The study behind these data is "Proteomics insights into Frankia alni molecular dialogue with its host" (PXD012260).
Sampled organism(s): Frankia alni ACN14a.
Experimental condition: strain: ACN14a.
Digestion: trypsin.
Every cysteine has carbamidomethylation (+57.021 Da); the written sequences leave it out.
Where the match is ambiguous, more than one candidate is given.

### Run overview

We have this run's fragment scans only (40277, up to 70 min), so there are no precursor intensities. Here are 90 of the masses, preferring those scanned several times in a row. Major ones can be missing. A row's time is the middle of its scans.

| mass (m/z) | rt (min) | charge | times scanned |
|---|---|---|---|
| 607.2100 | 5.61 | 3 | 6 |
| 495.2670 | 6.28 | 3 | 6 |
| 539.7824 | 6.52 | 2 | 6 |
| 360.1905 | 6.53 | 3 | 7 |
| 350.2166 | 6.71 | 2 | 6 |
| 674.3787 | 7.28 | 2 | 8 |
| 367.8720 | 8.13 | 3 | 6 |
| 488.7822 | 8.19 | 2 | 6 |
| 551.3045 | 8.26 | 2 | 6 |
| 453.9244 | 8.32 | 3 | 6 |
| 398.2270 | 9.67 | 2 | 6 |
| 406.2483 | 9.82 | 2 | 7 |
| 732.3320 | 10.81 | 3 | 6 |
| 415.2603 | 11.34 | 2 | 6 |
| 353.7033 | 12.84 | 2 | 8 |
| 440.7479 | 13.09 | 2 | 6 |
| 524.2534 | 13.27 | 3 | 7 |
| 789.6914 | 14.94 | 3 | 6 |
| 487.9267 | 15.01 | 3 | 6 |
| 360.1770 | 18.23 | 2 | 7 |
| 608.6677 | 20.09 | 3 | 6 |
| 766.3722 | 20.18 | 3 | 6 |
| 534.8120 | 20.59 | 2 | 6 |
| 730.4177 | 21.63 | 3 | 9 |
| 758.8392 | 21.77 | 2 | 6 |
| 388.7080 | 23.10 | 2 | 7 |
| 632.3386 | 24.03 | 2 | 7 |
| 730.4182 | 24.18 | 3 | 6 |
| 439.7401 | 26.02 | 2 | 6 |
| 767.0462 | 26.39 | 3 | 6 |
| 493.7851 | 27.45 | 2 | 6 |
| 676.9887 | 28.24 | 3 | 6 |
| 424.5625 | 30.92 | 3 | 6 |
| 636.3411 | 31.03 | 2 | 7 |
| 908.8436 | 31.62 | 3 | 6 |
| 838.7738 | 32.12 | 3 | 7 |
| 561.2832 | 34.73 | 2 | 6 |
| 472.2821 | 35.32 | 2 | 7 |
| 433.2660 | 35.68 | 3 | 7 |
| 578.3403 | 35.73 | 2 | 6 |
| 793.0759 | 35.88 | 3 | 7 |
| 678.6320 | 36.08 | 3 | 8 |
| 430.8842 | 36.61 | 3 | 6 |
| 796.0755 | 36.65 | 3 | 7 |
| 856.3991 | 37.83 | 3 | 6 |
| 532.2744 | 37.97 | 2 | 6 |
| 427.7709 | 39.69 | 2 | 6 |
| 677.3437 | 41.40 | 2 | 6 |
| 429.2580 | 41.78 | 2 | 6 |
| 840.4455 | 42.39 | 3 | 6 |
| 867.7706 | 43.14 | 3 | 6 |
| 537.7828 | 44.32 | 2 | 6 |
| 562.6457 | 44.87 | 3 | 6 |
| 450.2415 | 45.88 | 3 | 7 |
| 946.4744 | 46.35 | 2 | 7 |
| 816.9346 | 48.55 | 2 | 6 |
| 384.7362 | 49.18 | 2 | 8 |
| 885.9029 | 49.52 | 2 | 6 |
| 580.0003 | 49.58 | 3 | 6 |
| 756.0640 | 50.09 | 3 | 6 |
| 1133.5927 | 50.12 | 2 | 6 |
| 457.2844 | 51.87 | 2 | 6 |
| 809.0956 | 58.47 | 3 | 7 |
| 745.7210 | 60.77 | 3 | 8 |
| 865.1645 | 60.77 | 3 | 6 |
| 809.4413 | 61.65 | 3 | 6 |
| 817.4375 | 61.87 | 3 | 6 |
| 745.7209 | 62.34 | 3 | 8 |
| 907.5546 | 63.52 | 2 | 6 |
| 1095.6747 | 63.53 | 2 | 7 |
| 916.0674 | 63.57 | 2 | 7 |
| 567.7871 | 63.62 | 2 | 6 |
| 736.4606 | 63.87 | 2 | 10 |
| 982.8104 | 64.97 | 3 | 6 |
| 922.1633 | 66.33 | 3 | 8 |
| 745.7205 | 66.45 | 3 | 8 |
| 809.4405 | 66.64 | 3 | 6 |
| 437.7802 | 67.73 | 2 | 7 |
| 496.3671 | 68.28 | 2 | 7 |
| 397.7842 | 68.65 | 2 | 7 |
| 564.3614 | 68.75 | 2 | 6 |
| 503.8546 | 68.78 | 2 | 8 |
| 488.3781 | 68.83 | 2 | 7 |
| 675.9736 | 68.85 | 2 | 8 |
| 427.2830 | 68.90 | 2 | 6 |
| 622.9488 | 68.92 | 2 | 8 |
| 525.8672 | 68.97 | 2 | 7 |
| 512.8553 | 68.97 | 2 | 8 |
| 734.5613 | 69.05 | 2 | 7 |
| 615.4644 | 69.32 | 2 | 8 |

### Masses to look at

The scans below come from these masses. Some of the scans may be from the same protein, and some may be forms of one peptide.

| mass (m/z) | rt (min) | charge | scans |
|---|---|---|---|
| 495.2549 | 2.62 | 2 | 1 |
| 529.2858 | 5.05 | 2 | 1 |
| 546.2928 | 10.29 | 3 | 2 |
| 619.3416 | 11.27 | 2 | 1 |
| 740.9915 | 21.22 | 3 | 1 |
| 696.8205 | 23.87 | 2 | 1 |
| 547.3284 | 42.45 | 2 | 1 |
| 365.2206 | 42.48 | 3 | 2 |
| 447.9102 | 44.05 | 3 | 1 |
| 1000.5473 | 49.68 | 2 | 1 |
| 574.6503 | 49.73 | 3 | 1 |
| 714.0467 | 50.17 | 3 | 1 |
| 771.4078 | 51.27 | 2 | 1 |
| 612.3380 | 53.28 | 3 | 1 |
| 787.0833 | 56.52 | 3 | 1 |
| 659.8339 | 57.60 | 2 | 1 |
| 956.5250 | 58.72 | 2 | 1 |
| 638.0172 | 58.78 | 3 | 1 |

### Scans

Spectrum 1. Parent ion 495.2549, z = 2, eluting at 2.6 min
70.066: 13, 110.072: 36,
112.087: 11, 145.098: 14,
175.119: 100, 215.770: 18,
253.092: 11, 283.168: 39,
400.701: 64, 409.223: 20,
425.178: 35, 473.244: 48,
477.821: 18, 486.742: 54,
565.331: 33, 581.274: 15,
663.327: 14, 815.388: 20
Labelled peaks: 175.12 [y1 +R] | 409.22 [y3 +PH] | 565.33 [y4 +R] | 283.17 [y4++] | 425.18 [b4] | 581.27 [b5 +R] | 815.39 [b7 +PH] | 663.33 [y5-NH3] | 400.70 [y6-NH3++] | 145.10 [a2] | 486.74 [precursor-NH3++] | 253.09 [internal-HD] | 70.07 [immonium P] | 110.07 [immonium H] | 112.09 [immonium R-NH3]
ID: TAHDRPHR (90%)
From: DUF58 domain-containing protein (FRAAL2158, Q0RNS9)

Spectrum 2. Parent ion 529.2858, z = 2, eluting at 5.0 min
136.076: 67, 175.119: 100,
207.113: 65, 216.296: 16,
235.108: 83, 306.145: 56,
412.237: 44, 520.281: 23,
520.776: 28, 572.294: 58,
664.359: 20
Labelled peaks: 175.12 [y1 +R] | 412.24 [y8++] | 235.11 [b2 +YA] | 306.15 [b3 +A] | 664.36 [y6-NH3] | 207.11 [a2] | 520.28 [precursor-H2O++] | 520.78 [precursor-NH3++] | 136.08 [immonium Y]
ID: YAAAAAAHRR (60%) / another sequence or form (40%)
From: DUF58 domain-containing protein (FRAAL2158, Q0RNS9), if the peptide is right

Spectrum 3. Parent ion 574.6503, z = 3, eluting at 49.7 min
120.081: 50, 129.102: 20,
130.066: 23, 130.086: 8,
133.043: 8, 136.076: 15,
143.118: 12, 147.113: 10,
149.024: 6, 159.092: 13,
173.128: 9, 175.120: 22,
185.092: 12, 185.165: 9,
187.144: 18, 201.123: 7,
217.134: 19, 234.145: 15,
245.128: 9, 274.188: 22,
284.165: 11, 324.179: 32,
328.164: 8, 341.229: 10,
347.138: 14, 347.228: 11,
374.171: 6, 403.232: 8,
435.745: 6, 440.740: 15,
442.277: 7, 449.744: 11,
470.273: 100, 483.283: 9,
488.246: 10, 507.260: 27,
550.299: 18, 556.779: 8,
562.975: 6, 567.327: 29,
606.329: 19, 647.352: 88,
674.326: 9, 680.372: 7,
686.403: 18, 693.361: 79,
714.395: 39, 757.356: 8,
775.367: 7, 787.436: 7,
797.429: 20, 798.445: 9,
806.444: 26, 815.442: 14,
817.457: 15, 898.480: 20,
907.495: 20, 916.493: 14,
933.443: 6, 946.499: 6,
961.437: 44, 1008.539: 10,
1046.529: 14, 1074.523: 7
Labelled peaks: 147.11 [y1 +K] | 234.15 [y2 +S] | 347.23 [y3 +L] | 507.26 [y4 +C] | 606.33 [y5 +V] | 693.36 [y6 +S] | 806.44 [y7 +L] | 907.50 [y8 +T] | 1008.54 [y9 +T] | 341.23 [b3 +RLA] | 470.27 [b4 +E] | 567.33 [b5 +P] | 284.17 [b5++] | 714.40 [b6 +F] | 815.44 [b7 +T] | 916.49 [b8 +T] | 129.10 [y1-H2O] | 130.09 [y1-NH3] | 245.13 [y4-H2O++] | 550.30 [b5-NH3] | 797.43 [b7-H2O] | 898.48 [b8-H2O] | 449.74 [b8-H2O++] | 442.28 [a4] | 686.40 [a6] | 173.13 [internal-LS-CO] | 201.12 [internal-LS] | 347.14 [internal-SVC] | 374.17 [internal-EPF] | 120.08 [immonium F] | 133.04 [immonium C(cam)]
ID: RLAEPFTTLSVCLSK (90%)
From: L-allo-threonine aldolase, PLP-dependent (itaE, Q0RTN8)
Likely interfering peptide: TRTEWTEGLPFEVR (3+, m/z 574.29): 175.12 [y1] | 274.19 [y2] | 403.23 [y3] | 488.25 [b4] | 647.35 [y5] | 674.33 [b5] | 817.46 [y7] | 946.50 [y8] | 961.44 [b8] | 1074.52 [b9]

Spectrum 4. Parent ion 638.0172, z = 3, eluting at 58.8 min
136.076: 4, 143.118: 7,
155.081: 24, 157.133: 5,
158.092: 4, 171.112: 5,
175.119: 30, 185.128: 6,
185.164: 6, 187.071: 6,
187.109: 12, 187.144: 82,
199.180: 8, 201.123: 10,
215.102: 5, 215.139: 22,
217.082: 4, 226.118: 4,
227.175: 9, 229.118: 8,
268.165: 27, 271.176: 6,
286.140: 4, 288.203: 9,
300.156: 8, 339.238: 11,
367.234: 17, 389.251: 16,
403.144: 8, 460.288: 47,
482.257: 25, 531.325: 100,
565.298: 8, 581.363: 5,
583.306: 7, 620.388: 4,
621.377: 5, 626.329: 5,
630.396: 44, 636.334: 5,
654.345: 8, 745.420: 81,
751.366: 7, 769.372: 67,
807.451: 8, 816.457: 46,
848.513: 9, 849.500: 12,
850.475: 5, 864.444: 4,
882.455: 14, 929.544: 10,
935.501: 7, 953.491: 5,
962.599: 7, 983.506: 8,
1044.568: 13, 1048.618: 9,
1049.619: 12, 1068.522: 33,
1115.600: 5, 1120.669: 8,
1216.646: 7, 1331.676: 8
Labelled peaks: 175.12 [y1 +R] | 288.20 [y2 +I] | 389.25 [y3 +T] | 460.29 [y4 +A] | 531.33 [y5 +A] | 630.40 [y6 +V] | 745.42 [y7 +D] | 816.46 [y8 +A] | 929.54 [y9 +L] | 1044.57 [y10 +D] | 1115.60 [y11 +A] | 1216.65 [y12 +T] | 1331.68 [y13 +D] | 215.14 [b2 +TL] | 581.36 [b6] | 983.51 [b10] | 158.09 [y1-NH3] | 271.18 [y2-NH3] | 850.48 [b9-H2O] | 187.14 [a2] | 143.12 [internal-GL-CO] | 155.08 [internal-PG] | 157.13 [internal-LA-CO] | 171.11 [internal-GL] | 185.13 [internal-LA] | 187.07 [internal-AD] | 187.11 [internal-VD-CO] | 201.12 [internal-DL-CO] | 215.10 [internal-VD] | 217.08 [internal-DT] | 229.12 [internal-DL] | 268.17 [internal-LPG] | 286.14 [internal-ADV] | 300.16 [internal-ADL] | 367.23 [internal-PGLV] | 403.14 [internal-DTAD] | 482.26 [internal-PGLVD] | 583.31 [internal-PGLVDT]
ID: TLPGLVDTADLADVAATIR (99%)
From: L-allo-threonine aldolase, PLP-dependent (itaE, Q0RTN8)

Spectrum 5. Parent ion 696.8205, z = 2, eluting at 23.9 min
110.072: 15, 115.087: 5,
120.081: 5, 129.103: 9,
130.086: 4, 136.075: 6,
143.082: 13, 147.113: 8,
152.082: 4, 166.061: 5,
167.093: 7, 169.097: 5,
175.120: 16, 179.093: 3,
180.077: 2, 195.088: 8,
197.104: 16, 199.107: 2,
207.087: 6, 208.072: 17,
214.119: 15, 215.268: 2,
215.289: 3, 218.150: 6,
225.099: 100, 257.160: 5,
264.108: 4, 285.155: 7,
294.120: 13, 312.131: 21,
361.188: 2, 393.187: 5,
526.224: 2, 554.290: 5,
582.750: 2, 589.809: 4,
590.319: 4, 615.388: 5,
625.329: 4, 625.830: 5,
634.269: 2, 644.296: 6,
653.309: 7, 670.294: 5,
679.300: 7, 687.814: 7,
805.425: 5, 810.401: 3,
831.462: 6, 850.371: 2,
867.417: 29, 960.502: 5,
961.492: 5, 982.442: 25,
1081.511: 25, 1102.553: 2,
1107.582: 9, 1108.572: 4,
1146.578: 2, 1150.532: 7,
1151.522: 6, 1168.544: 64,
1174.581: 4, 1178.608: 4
Labelled peaks: 175.12 [y1 +R] | 810.40 [y6] | 867.42 [y7 +G] | 982.44 [y8 +D] | 1081.51 [y9 +V] | 1168.54 [y10 +S] | 653.31 [y11++ +H] | 225.10 [b2 +SH] | 312.13 [b3 +S] | 526.22 [b5 +VD] | 1150.53 [y10-H2O] | 1151.52 [y10-NH3] | 644.30 [y11-H2O++] | 207.09 [b2-H2O] | 294.12 [b3-H2O] | 393.19 [b4-H2O] | 197.10 [a2] | 687.81 [precursor-H2O++] | 110.07 [immonium H] | 136.08 [immonium Y]
ID: SHSVDGNYNMIR (99%)
From: L-allo-threonine aldolase, PLP-dependent (itaE, Q0RTN8)
Likely interfering peptide: AAAAFETDRQLAK (2+, m/z 696.37): 143.08 [b2] | 147.11 [y1] | 214.12 [b3] | 218.15 [y2] | 285.16 [b4] | 1107.58 [y9] | 1174.58 [b11]

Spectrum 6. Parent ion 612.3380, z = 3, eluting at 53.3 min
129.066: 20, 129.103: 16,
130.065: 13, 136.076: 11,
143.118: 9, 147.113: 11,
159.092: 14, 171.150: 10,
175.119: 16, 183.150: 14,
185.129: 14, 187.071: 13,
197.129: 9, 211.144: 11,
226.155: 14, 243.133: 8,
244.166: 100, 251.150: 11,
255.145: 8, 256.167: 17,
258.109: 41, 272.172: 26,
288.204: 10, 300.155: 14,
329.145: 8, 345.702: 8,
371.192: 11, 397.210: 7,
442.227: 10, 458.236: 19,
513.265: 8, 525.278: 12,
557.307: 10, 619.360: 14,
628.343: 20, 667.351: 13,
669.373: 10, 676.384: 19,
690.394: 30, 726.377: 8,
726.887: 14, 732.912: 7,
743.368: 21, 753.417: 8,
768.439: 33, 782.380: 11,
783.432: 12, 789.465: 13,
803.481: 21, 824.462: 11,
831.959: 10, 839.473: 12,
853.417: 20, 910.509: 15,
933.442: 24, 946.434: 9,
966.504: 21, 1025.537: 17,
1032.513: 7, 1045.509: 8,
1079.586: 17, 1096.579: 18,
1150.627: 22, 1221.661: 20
Labelled peaks: 147.11 [y1 +K] | 244.17 [y2 +P] | 768.44 [y7] | 839.47 [y8 +A] | 910.51 [y9 +A] | 1025.54 [y10 +D] | 1096.58 [y11 +A] | 732.91 [y15++] | 789.47 [y16++ +L] | 129.07 [b2 +AG] | 258.11 [b3 +E] | 371.19 [b4 +L] | 442.23 [b5 +A] | 513.27 [b6 +A] | 1221.66 [b14] | 129.10 [y1-H2O] | 226.16 [y2-H2O] | 256.17 [internal-LAA] | 300.16 [internal-GEL] | 329.15 [internal-ADAA] | 525.28 [internal-PGRVD]
ID: AGELAALLADAAPGRVDPK (99%)
From: L-allo-threonine aldolase, PLP-dependent (itaE, Q0RTN8)

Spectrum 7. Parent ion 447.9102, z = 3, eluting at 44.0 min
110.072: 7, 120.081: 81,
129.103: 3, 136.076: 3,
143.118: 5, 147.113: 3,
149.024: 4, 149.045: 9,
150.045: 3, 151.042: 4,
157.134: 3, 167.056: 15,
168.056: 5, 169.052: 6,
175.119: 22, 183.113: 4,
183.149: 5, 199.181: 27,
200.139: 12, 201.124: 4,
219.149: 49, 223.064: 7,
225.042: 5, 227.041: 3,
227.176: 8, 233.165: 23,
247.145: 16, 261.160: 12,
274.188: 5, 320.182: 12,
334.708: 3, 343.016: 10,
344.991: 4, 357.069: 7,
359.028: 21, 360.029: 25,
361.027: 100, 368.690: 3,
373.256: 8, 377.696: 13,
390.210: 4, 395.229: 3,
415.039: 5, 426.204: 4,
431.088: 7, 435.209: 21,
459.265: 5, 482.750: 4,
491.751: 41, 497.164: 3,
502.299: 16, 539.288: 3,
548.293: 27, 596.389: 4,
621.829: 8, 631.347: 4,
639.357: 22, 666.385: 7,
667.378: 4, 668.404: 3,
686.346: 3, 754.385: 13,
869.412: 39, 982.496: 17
Labelled peaks: no ion series assigned
ID: none found

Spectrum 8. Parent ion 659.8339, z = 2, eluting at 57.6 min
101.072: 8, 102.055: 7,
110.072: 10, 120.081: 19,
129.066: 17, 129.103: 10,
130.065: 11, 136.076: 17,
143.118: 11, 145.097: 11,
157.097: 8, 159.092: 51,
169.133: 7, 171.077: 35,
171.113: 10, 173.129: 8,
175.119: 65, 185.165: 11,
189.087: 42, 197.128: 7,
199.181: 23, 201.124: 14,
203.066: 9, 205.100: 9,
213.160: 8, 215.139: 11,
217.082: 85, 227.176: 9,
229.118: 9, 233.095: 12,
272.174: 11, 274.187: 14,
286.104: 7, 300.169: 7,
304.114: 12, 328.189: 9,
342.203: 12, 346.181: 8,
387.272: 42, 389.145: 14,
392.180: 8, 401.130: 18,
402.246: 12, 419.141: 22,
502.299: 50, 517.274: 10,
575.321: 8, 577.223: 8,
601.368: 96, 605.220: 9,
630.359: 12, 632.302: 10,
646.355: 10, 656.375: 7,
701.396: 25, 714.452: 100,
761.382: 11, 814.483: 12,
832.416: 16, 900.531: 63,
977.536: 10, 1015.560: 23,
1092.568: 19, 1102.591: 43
Labelled peaks: 175.12 [y1 +R] | 274.19 [y2 +V] | 387.27 [y3 +I] | 502.30 [y4 +D] | 601.37 [y5 +V] | 714.45 [y6 +L] | 900.53 [y7 +W] | 1015.56 [y8 +D] | 1102.59 [y9 +S] | 217.08 [b2 +TD] | 304.11 [b3 +S] | 419.14 [b4 +D] | 605.22 [b5 +W] | 286.10 [b3-H2O] | 401.13 [b4-H2O] | 189.09 [a2] | 577.22 [a5] | 185.17 [internal-LV-CO] | 201.12 [internal-DI-CO] | 203.07 [internal-DS] | 213.16 [internal-LV] | 229.12 [internal-DI] | 272.17 [internal-WL-CO] | 300.17 [internal-WL] | 328.19 [internal-LVD] | 389.15 [internal-SDW] | 159.09 [immonium W]
ID: TDSDWLVDIVR (99%)
From: DUF58 domain-containing protein (FRAAL2158, Q0RNS9)

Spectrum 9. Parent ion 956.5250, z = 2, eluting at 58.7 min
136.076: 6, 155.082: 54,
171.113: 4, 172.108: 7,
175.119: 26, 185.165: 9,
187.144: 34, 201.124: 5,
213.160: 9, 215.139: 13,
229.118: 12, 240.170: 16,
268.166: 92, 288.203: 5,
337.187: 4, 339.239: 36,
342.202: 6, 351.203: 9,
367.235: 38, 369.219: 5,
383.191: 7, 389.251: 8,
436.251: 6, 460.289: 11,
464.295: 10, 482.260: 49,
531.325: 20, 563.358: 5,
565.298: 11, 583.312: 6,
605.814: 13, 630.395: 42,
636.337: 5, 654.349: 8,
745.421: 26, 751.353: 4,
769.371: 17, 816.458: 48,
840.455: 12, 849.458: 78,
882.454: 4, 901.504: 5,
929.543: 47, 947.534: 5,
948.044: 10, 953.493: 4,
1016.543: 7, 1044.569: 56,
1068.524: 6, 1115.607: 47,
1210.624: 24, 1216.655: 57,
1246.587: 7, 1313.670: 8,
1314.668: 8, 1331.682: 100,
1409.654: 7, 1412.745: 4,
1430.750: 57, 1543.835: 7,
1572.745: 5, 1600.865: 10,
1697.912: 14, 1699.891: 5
The same neutral mass as scan 4, in a different charge state and at about the same time. Recurring here: scan 4's y6, y7, y8, y9, y10, y11, y12 and y13.
Labelled peaks: 175.12 [y1 +R] | 288.20 [y2 +I] | 389.25 [y3 +T] | 460.29 [y4 +A] | 531.33 [y5 +A] | 630.40 [y6 +V] | 745.42 [y7 +D] | 816.46 [y8 +A] | 929.54 [y9 +L] | 1044.57 [y10 +D] | 1115.61 [y11 +A] | 1216.66 [y12 +T] | 1331.68 [y13 +D] | 1430.75 [y14 +V] | 1543.84 [y15 +L] | 1600.87 [y16 +G] | 1697.91 [y17 +P] | 849.46 [y17++] | 215.14 [b2 +TL] | 1313.67 [y13-H2O] | 1412.75 [y14-H2O] | 840.46 [y17-H2O++] | 351.20 [b4-H2O] | 563.36 [b6-H2O] | 187.14 [a2] | 155.08 [internal-PG] | 171.11 [internal-GL] | 185.17 [internal-LV-CO] | 201.12 [internal-DL-CO] | 213.16 [internal-LV] | 229.12 [internal-DL] | 268.17 [internal-LPG] | 367.24 [internal-PGLV] | 482.26 [internal-PGLVD] | 583.31 [internal-PGLVDT] | 1314.67 [y13-H2O iso1]
ID: TLPGLVDTADLADVAATIR (99%)
From: L-allo-threonine aldolase, PLP-dependent (itaE, Q0RTN8)

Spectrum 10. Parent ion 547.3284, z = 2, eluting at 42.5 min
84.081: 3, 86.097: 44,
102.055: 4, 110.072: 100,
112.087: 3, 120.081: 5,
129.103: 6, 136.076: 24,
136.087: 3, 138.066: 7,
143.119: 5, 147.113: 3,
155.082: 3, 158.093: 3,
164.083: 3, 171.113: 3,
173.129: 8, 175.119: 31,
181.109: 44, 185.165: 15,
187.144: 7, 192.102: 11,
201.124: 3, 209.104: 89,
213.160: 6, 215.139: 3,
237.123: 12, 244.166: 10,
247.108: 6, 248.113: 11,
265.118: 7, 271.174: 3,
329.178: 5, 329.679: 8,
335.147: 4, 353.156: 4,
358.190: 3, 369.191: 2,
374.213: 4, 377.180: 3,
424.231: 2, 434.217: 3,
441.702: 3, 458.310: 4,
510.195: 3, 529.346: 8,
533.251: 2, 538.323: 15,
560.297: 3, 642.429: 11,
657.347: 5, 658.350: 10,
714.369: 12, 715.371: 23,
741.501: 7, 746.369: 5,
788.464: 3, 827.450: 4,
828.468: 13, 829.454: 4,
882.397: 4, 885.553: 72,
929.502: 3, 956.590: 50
Labelled peaks: 175.12 [y1 +R] | 458.31 [y4 +GLL] | 529.35 [y5 +A] | 642.43 [y6 +L] | 741.50 [y7 +V] | 885.55 [y9 +GS] | 956.59 [y10 +A] | 209.10 [b2 +HA] | 353.16 [b4 +GS] | 158.09 [y1-NH3] | 271.17 [y2-NH3] | 248.11 [b3-H2O] | 335.15 [b4-H2O] | 434.22 [b5-H2O] | 181.11 [a2] | 538.32 [precursor-H2O++] | 143.12 [internal-GL-CO] | 171.11 [internal-GL] | 185.17 [internal-VL-CO] | 213.16 [internal-VL] | 86.10 [immonium L/I] | 110.07 [immonium H] | 112.09 [immonium R-NH3]
ID: HAGSVLAGLLR (99%)
From: L-allo-threonine aldolase, PLP-dependent (itaE, Q0RTN8)
Likely interfering peptide: YTIGPWAQR (2+, m/z 546.29): 265.12 [b2] | 374.21 [y3] | 560.30 [y4] | 657.35 [y5] | 714.37 [y6] | 827.45 [y7]

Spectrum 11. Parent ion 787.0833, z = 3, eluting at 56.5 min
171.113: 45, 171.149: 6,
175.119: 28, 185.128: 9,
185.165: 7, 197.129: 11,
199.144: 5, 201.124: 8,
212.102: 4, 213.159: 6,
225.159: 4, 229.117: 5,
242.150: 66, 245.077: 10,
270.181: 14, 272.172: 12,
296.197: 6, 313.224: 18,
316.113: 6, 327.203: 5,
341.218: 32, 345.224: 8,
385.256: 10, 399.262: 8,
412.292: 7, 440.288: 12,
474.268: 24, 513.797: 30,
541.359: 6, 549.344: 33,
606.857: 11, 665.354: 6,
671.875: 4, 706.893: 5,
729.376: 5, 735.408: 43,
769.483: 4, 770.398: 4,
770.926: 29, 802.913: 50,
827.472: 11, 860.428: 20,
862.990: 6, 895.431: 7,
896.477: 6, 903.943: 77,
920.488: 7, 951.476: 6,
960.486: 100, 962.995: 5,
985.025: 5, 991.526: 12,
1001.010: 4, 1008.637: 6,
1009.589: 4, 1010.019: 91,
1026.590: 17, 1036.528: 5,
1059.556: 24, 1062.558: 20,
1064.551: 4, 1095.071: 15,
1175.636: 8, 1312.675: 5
Labelled peaks: 175.12 [y1 +R] | 385.26 [y3 +PL] | 541.36 [y4 +R] | 1026.59 [y8] | 513.80 [y8++] | 665.35 [y11++ +STD] | 729.38 [y12++ +Q] | 802.91 [y13++ +F] | 860.43 [y14++ +D] | 903.94 [y15++ +S] | 960.49 [y16++ +I] | 1010.02 [y17++ +V] | 1059.56 [y18++ +V] | 1095.07 [y19++ +A] | 171.11 [b2 +GL] | 242.15 [b3 +A] | 341.22 [b4 +V] | 440.29 [b5 +V] | 1036.53 [b19++] | 896.48 [y7-NH3] | 1312.68 [y11-NH3] | 895.43 [y15-NH3++] | 951.48 [y16-H2O++] | 1001.01 [y17-H2O++] | 313.22 [a4] | 412.29 [a5] | 171.15 [internal-VV-CO] | 185.13 [internal-LA] | 185.17 [internal-VI-CO] | 199.14 [internal-VV] | 201.12 [internal-IS] | 213.16 [internal-VI] | 229.12 [internal-DL] | 270.18 [internal-AVV] | 399.26 [internal-VVIS]
ID: GLAVVISDFQSTDLGWERPLR (99%)
From: DUF58 domain-containing protein (FRAAL2158, Q0RNS9)

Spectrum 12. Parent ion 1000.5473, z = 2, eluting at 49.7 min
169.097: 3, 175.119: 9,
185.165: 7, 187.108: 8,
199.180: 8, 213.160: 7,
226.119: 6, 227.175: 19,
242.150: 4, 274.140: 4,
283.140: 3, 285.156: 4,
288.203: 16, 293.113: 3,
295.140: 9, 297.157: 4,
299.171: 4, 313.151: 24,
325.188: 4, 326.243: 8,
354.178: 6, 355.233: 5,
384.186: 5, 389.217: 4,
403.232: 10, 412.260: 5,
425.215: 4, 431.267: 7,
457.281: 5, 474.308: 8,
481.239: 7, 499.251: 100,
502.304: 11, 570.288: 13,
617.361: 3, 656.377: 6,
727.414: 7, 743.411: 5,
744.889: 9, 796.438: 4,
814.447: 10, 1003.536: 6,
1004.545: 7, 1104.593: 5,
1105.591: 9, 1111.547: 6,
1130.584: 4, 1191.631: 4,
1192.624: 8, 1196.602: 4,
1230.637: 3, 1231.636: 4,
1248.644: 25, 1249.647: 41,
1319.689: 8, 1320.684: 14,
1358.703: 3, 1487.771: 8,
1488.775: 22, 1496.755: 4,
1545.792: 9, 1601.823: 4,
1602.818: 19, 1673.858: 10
Labelled peaks: 175.12 [y1 +R] | 288.20 [y2 +L] | 617.36 [y5 +EVT] | 1003.54 [y9] | 1104.59 [y10 +T] | 1191.63 [y11 +S] | 1248.64 [y12 +G] | 1319.69 [y13 +A] | 1487.77 [y15 +PA] | 1601.82 [y17 +GG] | 227.18 [b2 +LL] | 326.24 [b3 +V] | 1230.64 [y12-H2O] | 199.18 [a2] | 226.12 [internal-GPA] | 283.14 [internal-AGGP] | 285.16 [internal-VAGG] | 297.16 [internal-GPAA] | 384.19 [internal-PAAGS] | 1004.55 [y9 iso1] | 1105.59 [y10 iso1] | 1192.62 [y11 iso1] | 1231.64 [y12-H2O iso1] | 1249.65 [y12 iso1] | 1320.68 [y13 iso1] | 1488.78 [y15 iso1] | 1602.82 [y17 iso1]
ID: LLVAGGPAAGSTGTVEEVTLR at M+2 (99%)
From: Uncharacterized protein (FRAAL5535, Q0REE2)

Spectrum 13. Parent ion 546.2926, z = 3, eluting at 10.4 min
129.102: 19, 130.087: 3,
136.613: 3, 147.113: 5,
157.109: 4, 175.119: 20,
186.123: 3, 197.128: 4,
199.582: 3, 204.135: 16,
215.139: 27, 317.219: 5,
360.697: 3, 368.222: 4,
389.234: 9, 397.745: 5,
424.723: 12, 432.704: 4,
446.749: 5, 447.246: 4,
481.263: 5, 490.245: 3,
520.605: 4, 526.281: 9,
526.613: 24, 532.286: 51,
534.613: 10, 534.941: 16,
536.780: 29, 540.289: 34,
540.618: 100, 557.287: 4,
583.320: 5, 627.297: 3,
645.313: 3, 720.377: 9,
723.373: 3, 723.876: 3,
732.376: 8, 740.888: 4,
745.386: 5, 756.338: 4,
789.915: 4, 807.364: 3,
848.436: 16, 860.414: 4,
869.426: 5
Labelled peaks: 175.12 [y1 +R] | 745.39 [y6] | 860.41 [y7 +D] | 557.29 [y9++ +PR] | 740.89 [y13++] | 389.23 [b7++] | 446.75 [b8++ +D] | 157.11 [y1-H2O] | 732.38 [y13-NH3++] | 723.37 [b13-NH3++] | 540.29 [precursor-H2O+++] | 540.62 [precursor-NH3+++] | 723.88 [b13-NH3++ iso1]
ID: RGPGRPRDEELAQR (90%)
From: HTH tetR-type domain-containing protein (FRAAL2626, Q0RMH8)

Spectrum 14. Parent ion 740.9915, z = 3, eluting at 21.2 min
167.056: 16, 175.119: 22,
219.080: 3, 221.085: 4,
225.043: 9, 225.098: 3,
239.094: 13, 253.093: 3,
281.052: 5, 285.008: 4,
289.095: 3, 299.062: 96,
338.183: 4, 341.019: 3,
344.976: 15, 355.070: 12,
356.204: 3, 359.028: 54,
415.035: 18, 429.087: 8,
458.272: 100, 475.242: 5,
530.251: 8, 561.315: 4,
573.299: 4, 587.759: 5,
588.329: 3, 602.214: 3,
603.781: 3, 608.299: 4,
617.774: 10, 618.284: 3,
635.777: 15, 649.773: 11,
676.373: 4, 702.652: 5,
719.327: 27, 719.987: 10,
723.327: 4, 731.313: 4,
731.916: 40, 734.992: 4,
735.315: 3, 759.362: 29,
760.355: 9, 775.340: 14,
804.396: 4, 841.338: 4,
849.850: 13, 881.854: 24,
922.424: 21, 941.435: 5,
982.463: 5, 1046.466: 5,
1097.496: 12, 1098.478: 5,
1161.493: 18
Labelled peaks: 175.12 [y1 +R] | 458.27 [y4 +PSV] | 573.30 [y5 +D] | 759.36 [y7 +GE] | 922.42 [y8 +Y] | 530.25 [y9++ +H] | 587.76 [y10++ +D] | 723.33 [y13++ +VGD] | 775.34 [b7] | 1046.47 [b10 +VGD] | 1161.49 [b11 +D] | 649.77 [b12++ +H] | 731.31 [b13++ +Y] | 881.85 [b16++ +GED] | 982.46 [b10-CH4SO] | 719.33 [precursor-CH4SO+++] | 734.99 [precursor-NH3+++]
ID: RAM[+15.9949]AEAEVGDDHYGEDPSVR at M+1 (90%)
From: L-allo-threonine aldolase, PLP-dependent (itaE, Q0RTN8)

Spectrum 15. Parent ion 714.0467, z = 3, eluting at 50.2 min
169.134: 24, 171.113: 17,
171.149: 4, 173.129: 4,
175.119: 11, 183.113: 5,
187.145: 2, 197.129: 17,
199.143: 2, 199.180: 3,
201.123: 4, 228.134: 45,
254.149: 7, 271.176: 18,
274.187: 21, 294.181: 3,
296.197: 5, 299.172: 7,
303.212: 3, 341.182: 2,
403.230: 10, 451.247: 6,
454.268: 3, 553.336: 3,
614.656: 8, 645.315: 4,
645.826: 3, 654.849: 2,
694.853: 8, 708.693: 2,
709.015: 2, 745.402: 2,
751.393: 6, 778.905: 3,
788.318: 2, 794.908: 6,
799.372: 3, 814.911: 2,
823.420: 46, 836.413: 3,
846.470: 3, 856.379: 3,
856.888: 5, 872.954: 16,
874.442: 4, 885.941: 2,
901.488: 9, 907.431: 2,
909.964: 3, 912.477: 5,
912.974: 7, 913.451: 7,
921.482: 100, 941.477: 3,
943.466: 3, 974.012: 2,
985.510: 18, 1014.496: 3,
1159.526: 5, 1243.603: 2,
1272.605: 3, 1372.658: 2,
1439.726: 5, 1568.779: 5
Labelled peaks: 175.12 [y1 +R] | 274.19 [y2 +V] | 403.23 [y3 +E] | 901.49 [y8] | 451.25 [y8++] | 645.32 [y11++ +ICD] | 694.85 [y12++ +V] | 751.39 [y13++ +L] | 794.91 [y14++ +S] | 823.42 [y15++ +G] | 872.95 [y16++ +V] | 921.48 [y17++ +P] | 985.51 [y19++ +GA] | 171.11 [b2 +GL] | 228.13 [b3 +G] | 299.17 [b4 +A] | 1159.53 [y10-NH3] | 1272.61 [y11-NH3] | 814.91 [y15-NH3++] | 912.48 [y17-H2O++] | 912.97 [y17-NH3++] | 271.18 [a4] | 169.13 [internal-PV-CO] | 173.13 [internal-SL-CO] | 183.11 [internal-SL-H2O] | 197.13 [internal-PV] | 201.12 [internal-SL] | 254.15 [internal-PVG] | 341.18 [internal-PVGS] | 454.27 [internal-PVGSL] | 553.34 [internal-PVGSLV]
ID: GLGAPVGSLVICDAGRVDEVR (99%)
From: L-allo-threonine aldolase, PLP-dependent (itaE, Q0RTN8)

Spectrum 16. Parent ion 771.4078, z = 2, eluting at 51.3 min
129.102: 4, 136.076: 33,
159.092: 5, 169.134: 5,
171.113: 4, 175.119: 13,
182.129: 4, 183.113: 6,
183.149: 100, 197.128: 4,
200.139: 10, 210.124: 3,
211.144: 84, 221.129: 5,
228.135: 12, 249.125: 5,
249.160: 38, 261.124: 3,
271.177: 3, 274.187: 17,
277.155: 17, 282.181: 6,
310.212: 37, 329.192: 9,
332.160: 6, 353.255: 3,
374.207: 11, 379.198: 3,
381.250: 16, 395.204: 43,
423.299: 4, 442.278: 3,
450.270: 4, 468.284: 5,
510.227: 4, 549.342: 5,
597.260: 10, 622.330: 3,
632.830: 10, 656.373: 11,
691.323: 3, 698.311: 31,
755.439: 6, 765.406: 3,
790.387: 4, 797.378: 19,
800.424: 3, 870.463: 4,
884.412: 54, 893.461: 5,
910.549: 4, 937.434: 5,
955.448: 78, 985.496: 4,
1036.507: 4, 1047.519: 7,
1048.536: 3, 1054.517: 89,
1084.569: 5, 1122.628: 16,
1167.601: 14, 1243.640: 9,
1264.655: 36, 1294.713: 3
Labelled peaks: 175.12 [y1 +R] | 395.20 [y3 +GY] | 510.23 [y4 +D] | 597.26 [y5 +S] | 698.31 [y6 +T] | 797.38 [y7 +V] | 884.41 [y8 +S] | 955.45 [y9 +A] | 1054.52 [y10 +V] | 1167.60 [y11 +I] | 1264.66 [y12 +P] | 632.83 [y12++] | 277.16 [b2 +LY] | 374.21 [b3 +P] | 937.43 [y9-H2O] | 1036.51 [y10-H2O] | 249.16 [a2] | 171.11 [internal-VA] | 183.15 [internal-PI-CO] | 211.14 [internal-PI] | 261.12 [internal-YP] | 310.21 [internal-PIV] | 381.25 [internal-PIVA] | 468.28 [internal-PIVAS] | 136.08 [immonium Y]
ID: LYPIVASVTSDGYR at M+1 (90%)
From: Proteasome subunit beta (prcB, Q0RLT7)
Likely interfering peptide: QVVSIWAGTTGKVDDVPVADVR (3+, m/z 771.41): 228.14 [b2] | 274.19 [y2] | 656.37 [y6] | 755.44 [y7] | 870.46 [y8] | 985.50 [y9] | 1084.57 [y10]

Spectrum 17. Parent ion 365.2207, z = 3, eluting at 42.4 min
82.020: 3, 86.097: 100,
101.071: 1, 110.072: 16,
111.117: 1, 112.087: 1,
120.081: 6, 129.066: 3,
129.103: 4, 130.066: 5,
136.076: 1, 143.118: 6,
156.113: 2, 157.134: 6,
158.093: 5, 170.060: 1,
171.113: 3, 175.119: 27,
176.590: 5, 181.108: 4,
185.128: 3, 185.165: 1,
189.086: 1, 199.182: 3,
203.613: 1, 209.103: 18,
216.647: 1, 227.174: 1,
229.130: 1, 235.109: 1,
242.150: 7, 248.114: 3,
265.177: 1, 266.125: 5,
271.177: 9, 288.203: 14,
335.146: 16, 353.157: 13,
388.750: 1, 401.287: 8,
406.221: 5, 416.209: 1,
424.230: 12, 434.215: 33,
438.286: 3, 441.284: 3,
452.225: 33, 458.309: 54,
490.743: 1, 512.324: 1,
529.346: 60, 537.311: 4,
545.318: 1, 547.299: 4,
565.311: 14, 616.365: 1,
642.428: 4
Same neutral mass as scan 10, at another charge and at about the same time. The peaks in common include that scan's b2, b4, y1, y4, y5 and y6.
Labelled peaks: 175.12 [y1 +R] | 288.20 [y2 +L] | 401.29 [y3 +L] | 458.31 [y4 +G] | 529.35 [y5 +A] | 265.18 [y5++] | 642.43 [y6 +L] | 209.10 [b2 +HA] | 266.13 [b3 +G] | 353.16 [b4 +S] | 452.23 [b5 +V] | 565.31 [b6 +L] | 158.09 [y1-NH3] | 271.18 [y2-NH3] | 441.28 [y4-NH3] | 512.32 [y5-NH3] | 248.11 [b3-H2O] | 335.15 [b4-H2O] | 434.22 [b5-H2O] | 547.30 [b6-H2O] | 181.11 [a2] | 424.23 [a5] | 537.31 [a6] | 101.07 [internal-AG-CO] | 129.07 [internal-AG] | 143.12 [internal-GL-CO] | 157.13 [internal-LA-CO] | 171.11 [internal-GL] | 185.13 [internal-LA] | 199.18 [internal-LL-CO] | 227.17 [internal-LL] | 242.15 [internal-LAG] | 86.10 [immonium L/I] | 110.07 [immonium H] | 112.09 [immonium R-NH3]
ID: HAGSVLAGLLR (99%)
From: L-allo-threonine aldolase, PLP-dependent (itaE, Q0RTN8)

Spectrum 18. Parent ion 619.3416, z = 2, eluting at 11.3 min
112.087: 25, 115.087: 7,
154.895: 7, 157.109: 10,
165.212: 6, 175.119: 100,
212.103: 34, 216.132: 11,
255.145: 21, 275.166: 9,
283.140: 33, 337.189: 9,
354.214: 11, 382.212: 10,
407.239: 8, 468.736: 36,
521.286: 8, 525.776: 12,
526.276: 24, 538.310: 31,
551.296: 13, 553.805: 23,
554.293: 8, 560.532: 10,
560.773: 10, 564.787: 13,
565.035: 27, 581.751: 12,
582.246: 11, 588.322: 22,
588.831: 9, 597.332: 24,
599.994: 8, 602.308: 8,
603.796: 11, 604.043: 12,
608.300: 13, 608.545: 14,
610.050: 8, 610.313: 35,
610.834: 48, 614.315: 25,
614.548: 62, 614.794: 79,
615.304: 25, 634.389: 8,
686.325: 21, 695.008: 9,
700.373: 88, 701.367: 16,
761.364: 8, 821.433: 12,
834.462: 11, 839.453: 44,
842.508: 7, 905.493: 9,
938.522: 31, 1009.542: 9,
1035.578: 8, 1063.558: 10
Labelled peaks: 175.12 [y1 +R] | 700.37 [y7] | 212.10 [b3 +GGP] | 283.14 [b4 +A] | 382.21 [b5 +V] | 538.31 [b6 +R] | 834.46 [b9 +PAQ] | 905.49 [b10 +A] | 1063.56 [b12 +GT] | 157.11 [y1-H2O] | 839.45 [y8-NH3] | 938.52 [y9-NH3] | 1009.54 [y10-NH3] | 553.81 [y11-NH3++] | 521.29 [b6-NH3] | 255.15 [a4] | 354.21 [a5] | 610.83 [precursor-NH3++] | 112.09 [immonium R-NH3]
ID: GGPAVRPAQAGTR (99%)
From: DUF58 domain-containing protein (FRAAL2158, Q0RNS9)

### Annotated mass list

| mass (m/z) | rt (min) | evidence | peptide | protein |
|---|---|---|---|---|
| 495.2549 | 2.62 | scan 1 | TAHDRPHR | DUF58 domain-containing protein (Q0RNS9) |
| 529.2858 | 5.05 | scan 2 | YAAAAAAHRR (uncertain) | DUF58 domain-containing protein (Q0RNS9), if the peptide is right |
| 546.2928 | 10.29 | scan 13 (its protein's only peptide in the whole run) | RGPGRPRDEELAQR | HTH tetR-type domain-containing protein (Q0RMH8) (rests on one peptide) |
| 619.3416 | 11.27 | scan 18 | GGPAVRPAQAGTR | DUF58 domain-containing protein (Q0RNS9) |
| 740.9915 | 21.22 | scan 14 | RAM[+15.9949]AEAEVGDDHYGEDPSVR at M+1 | itaE |
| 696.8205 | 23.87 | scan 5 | SHSVDGNYNMIR | itaE |
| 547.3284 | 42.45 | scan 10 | HAGSVLAGLLR | itaE |
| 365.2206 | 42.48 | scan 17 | HAGSVLAGLLR | itaE |
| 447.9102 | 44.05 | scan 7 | unknown | - |
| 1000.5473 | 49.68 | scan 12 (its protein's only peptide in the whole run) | LLVAGGPAAGSTGTVEEVTLR at M+2 | Uncharacterized protein (Q0REE2) (rests on one peptide) |
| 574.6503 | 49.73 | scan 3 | RLAEPFTTLSVCLSK | itaE |
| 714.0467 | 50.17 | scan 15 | GLGAPVGSLVICDAGRVDEVR | itaE |
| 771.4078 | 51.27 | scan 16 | LYPIVASVTSDGYR at M+1 | prcB |
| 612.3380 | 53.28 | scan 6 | AGELAALLADAAPGRVDPK | itaE |
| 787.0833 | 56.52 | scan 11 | GLAVVISDFQSTDLGWERPLR | DUF58 domain-containing protein (Q0RNS9) |
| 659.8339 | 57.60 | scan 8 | TDSDWLVDIVR | DUF58 domain-containing protein (Q0RNS9) |
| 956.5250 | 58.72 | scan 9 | TLPGLVDTADLADVAATIR | itaE |
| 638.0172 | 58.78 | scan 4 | TLPGLVDTADLADVAATIR | itaE |

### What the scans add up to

- Scans 1, 8, 11 and 18: 4 peptides of DUF58 domain-containing protein (FRAAL2158, Q0RNS9). These scans cover residues 164-171, 196-216, 294-304 and 324-336 of its 336 residues. Scan 2 may belong here too.
- Scans 3, 4, 5, 6, 9, 10, 14, 15 and 17: 7 peptides of L-allo-threonine aldolase, PLP-dependent (itaE, Q0RTN8). These scans cover residues 10-29, 94-124, 181-216, 254-272 and 323-333 of its 339 residues.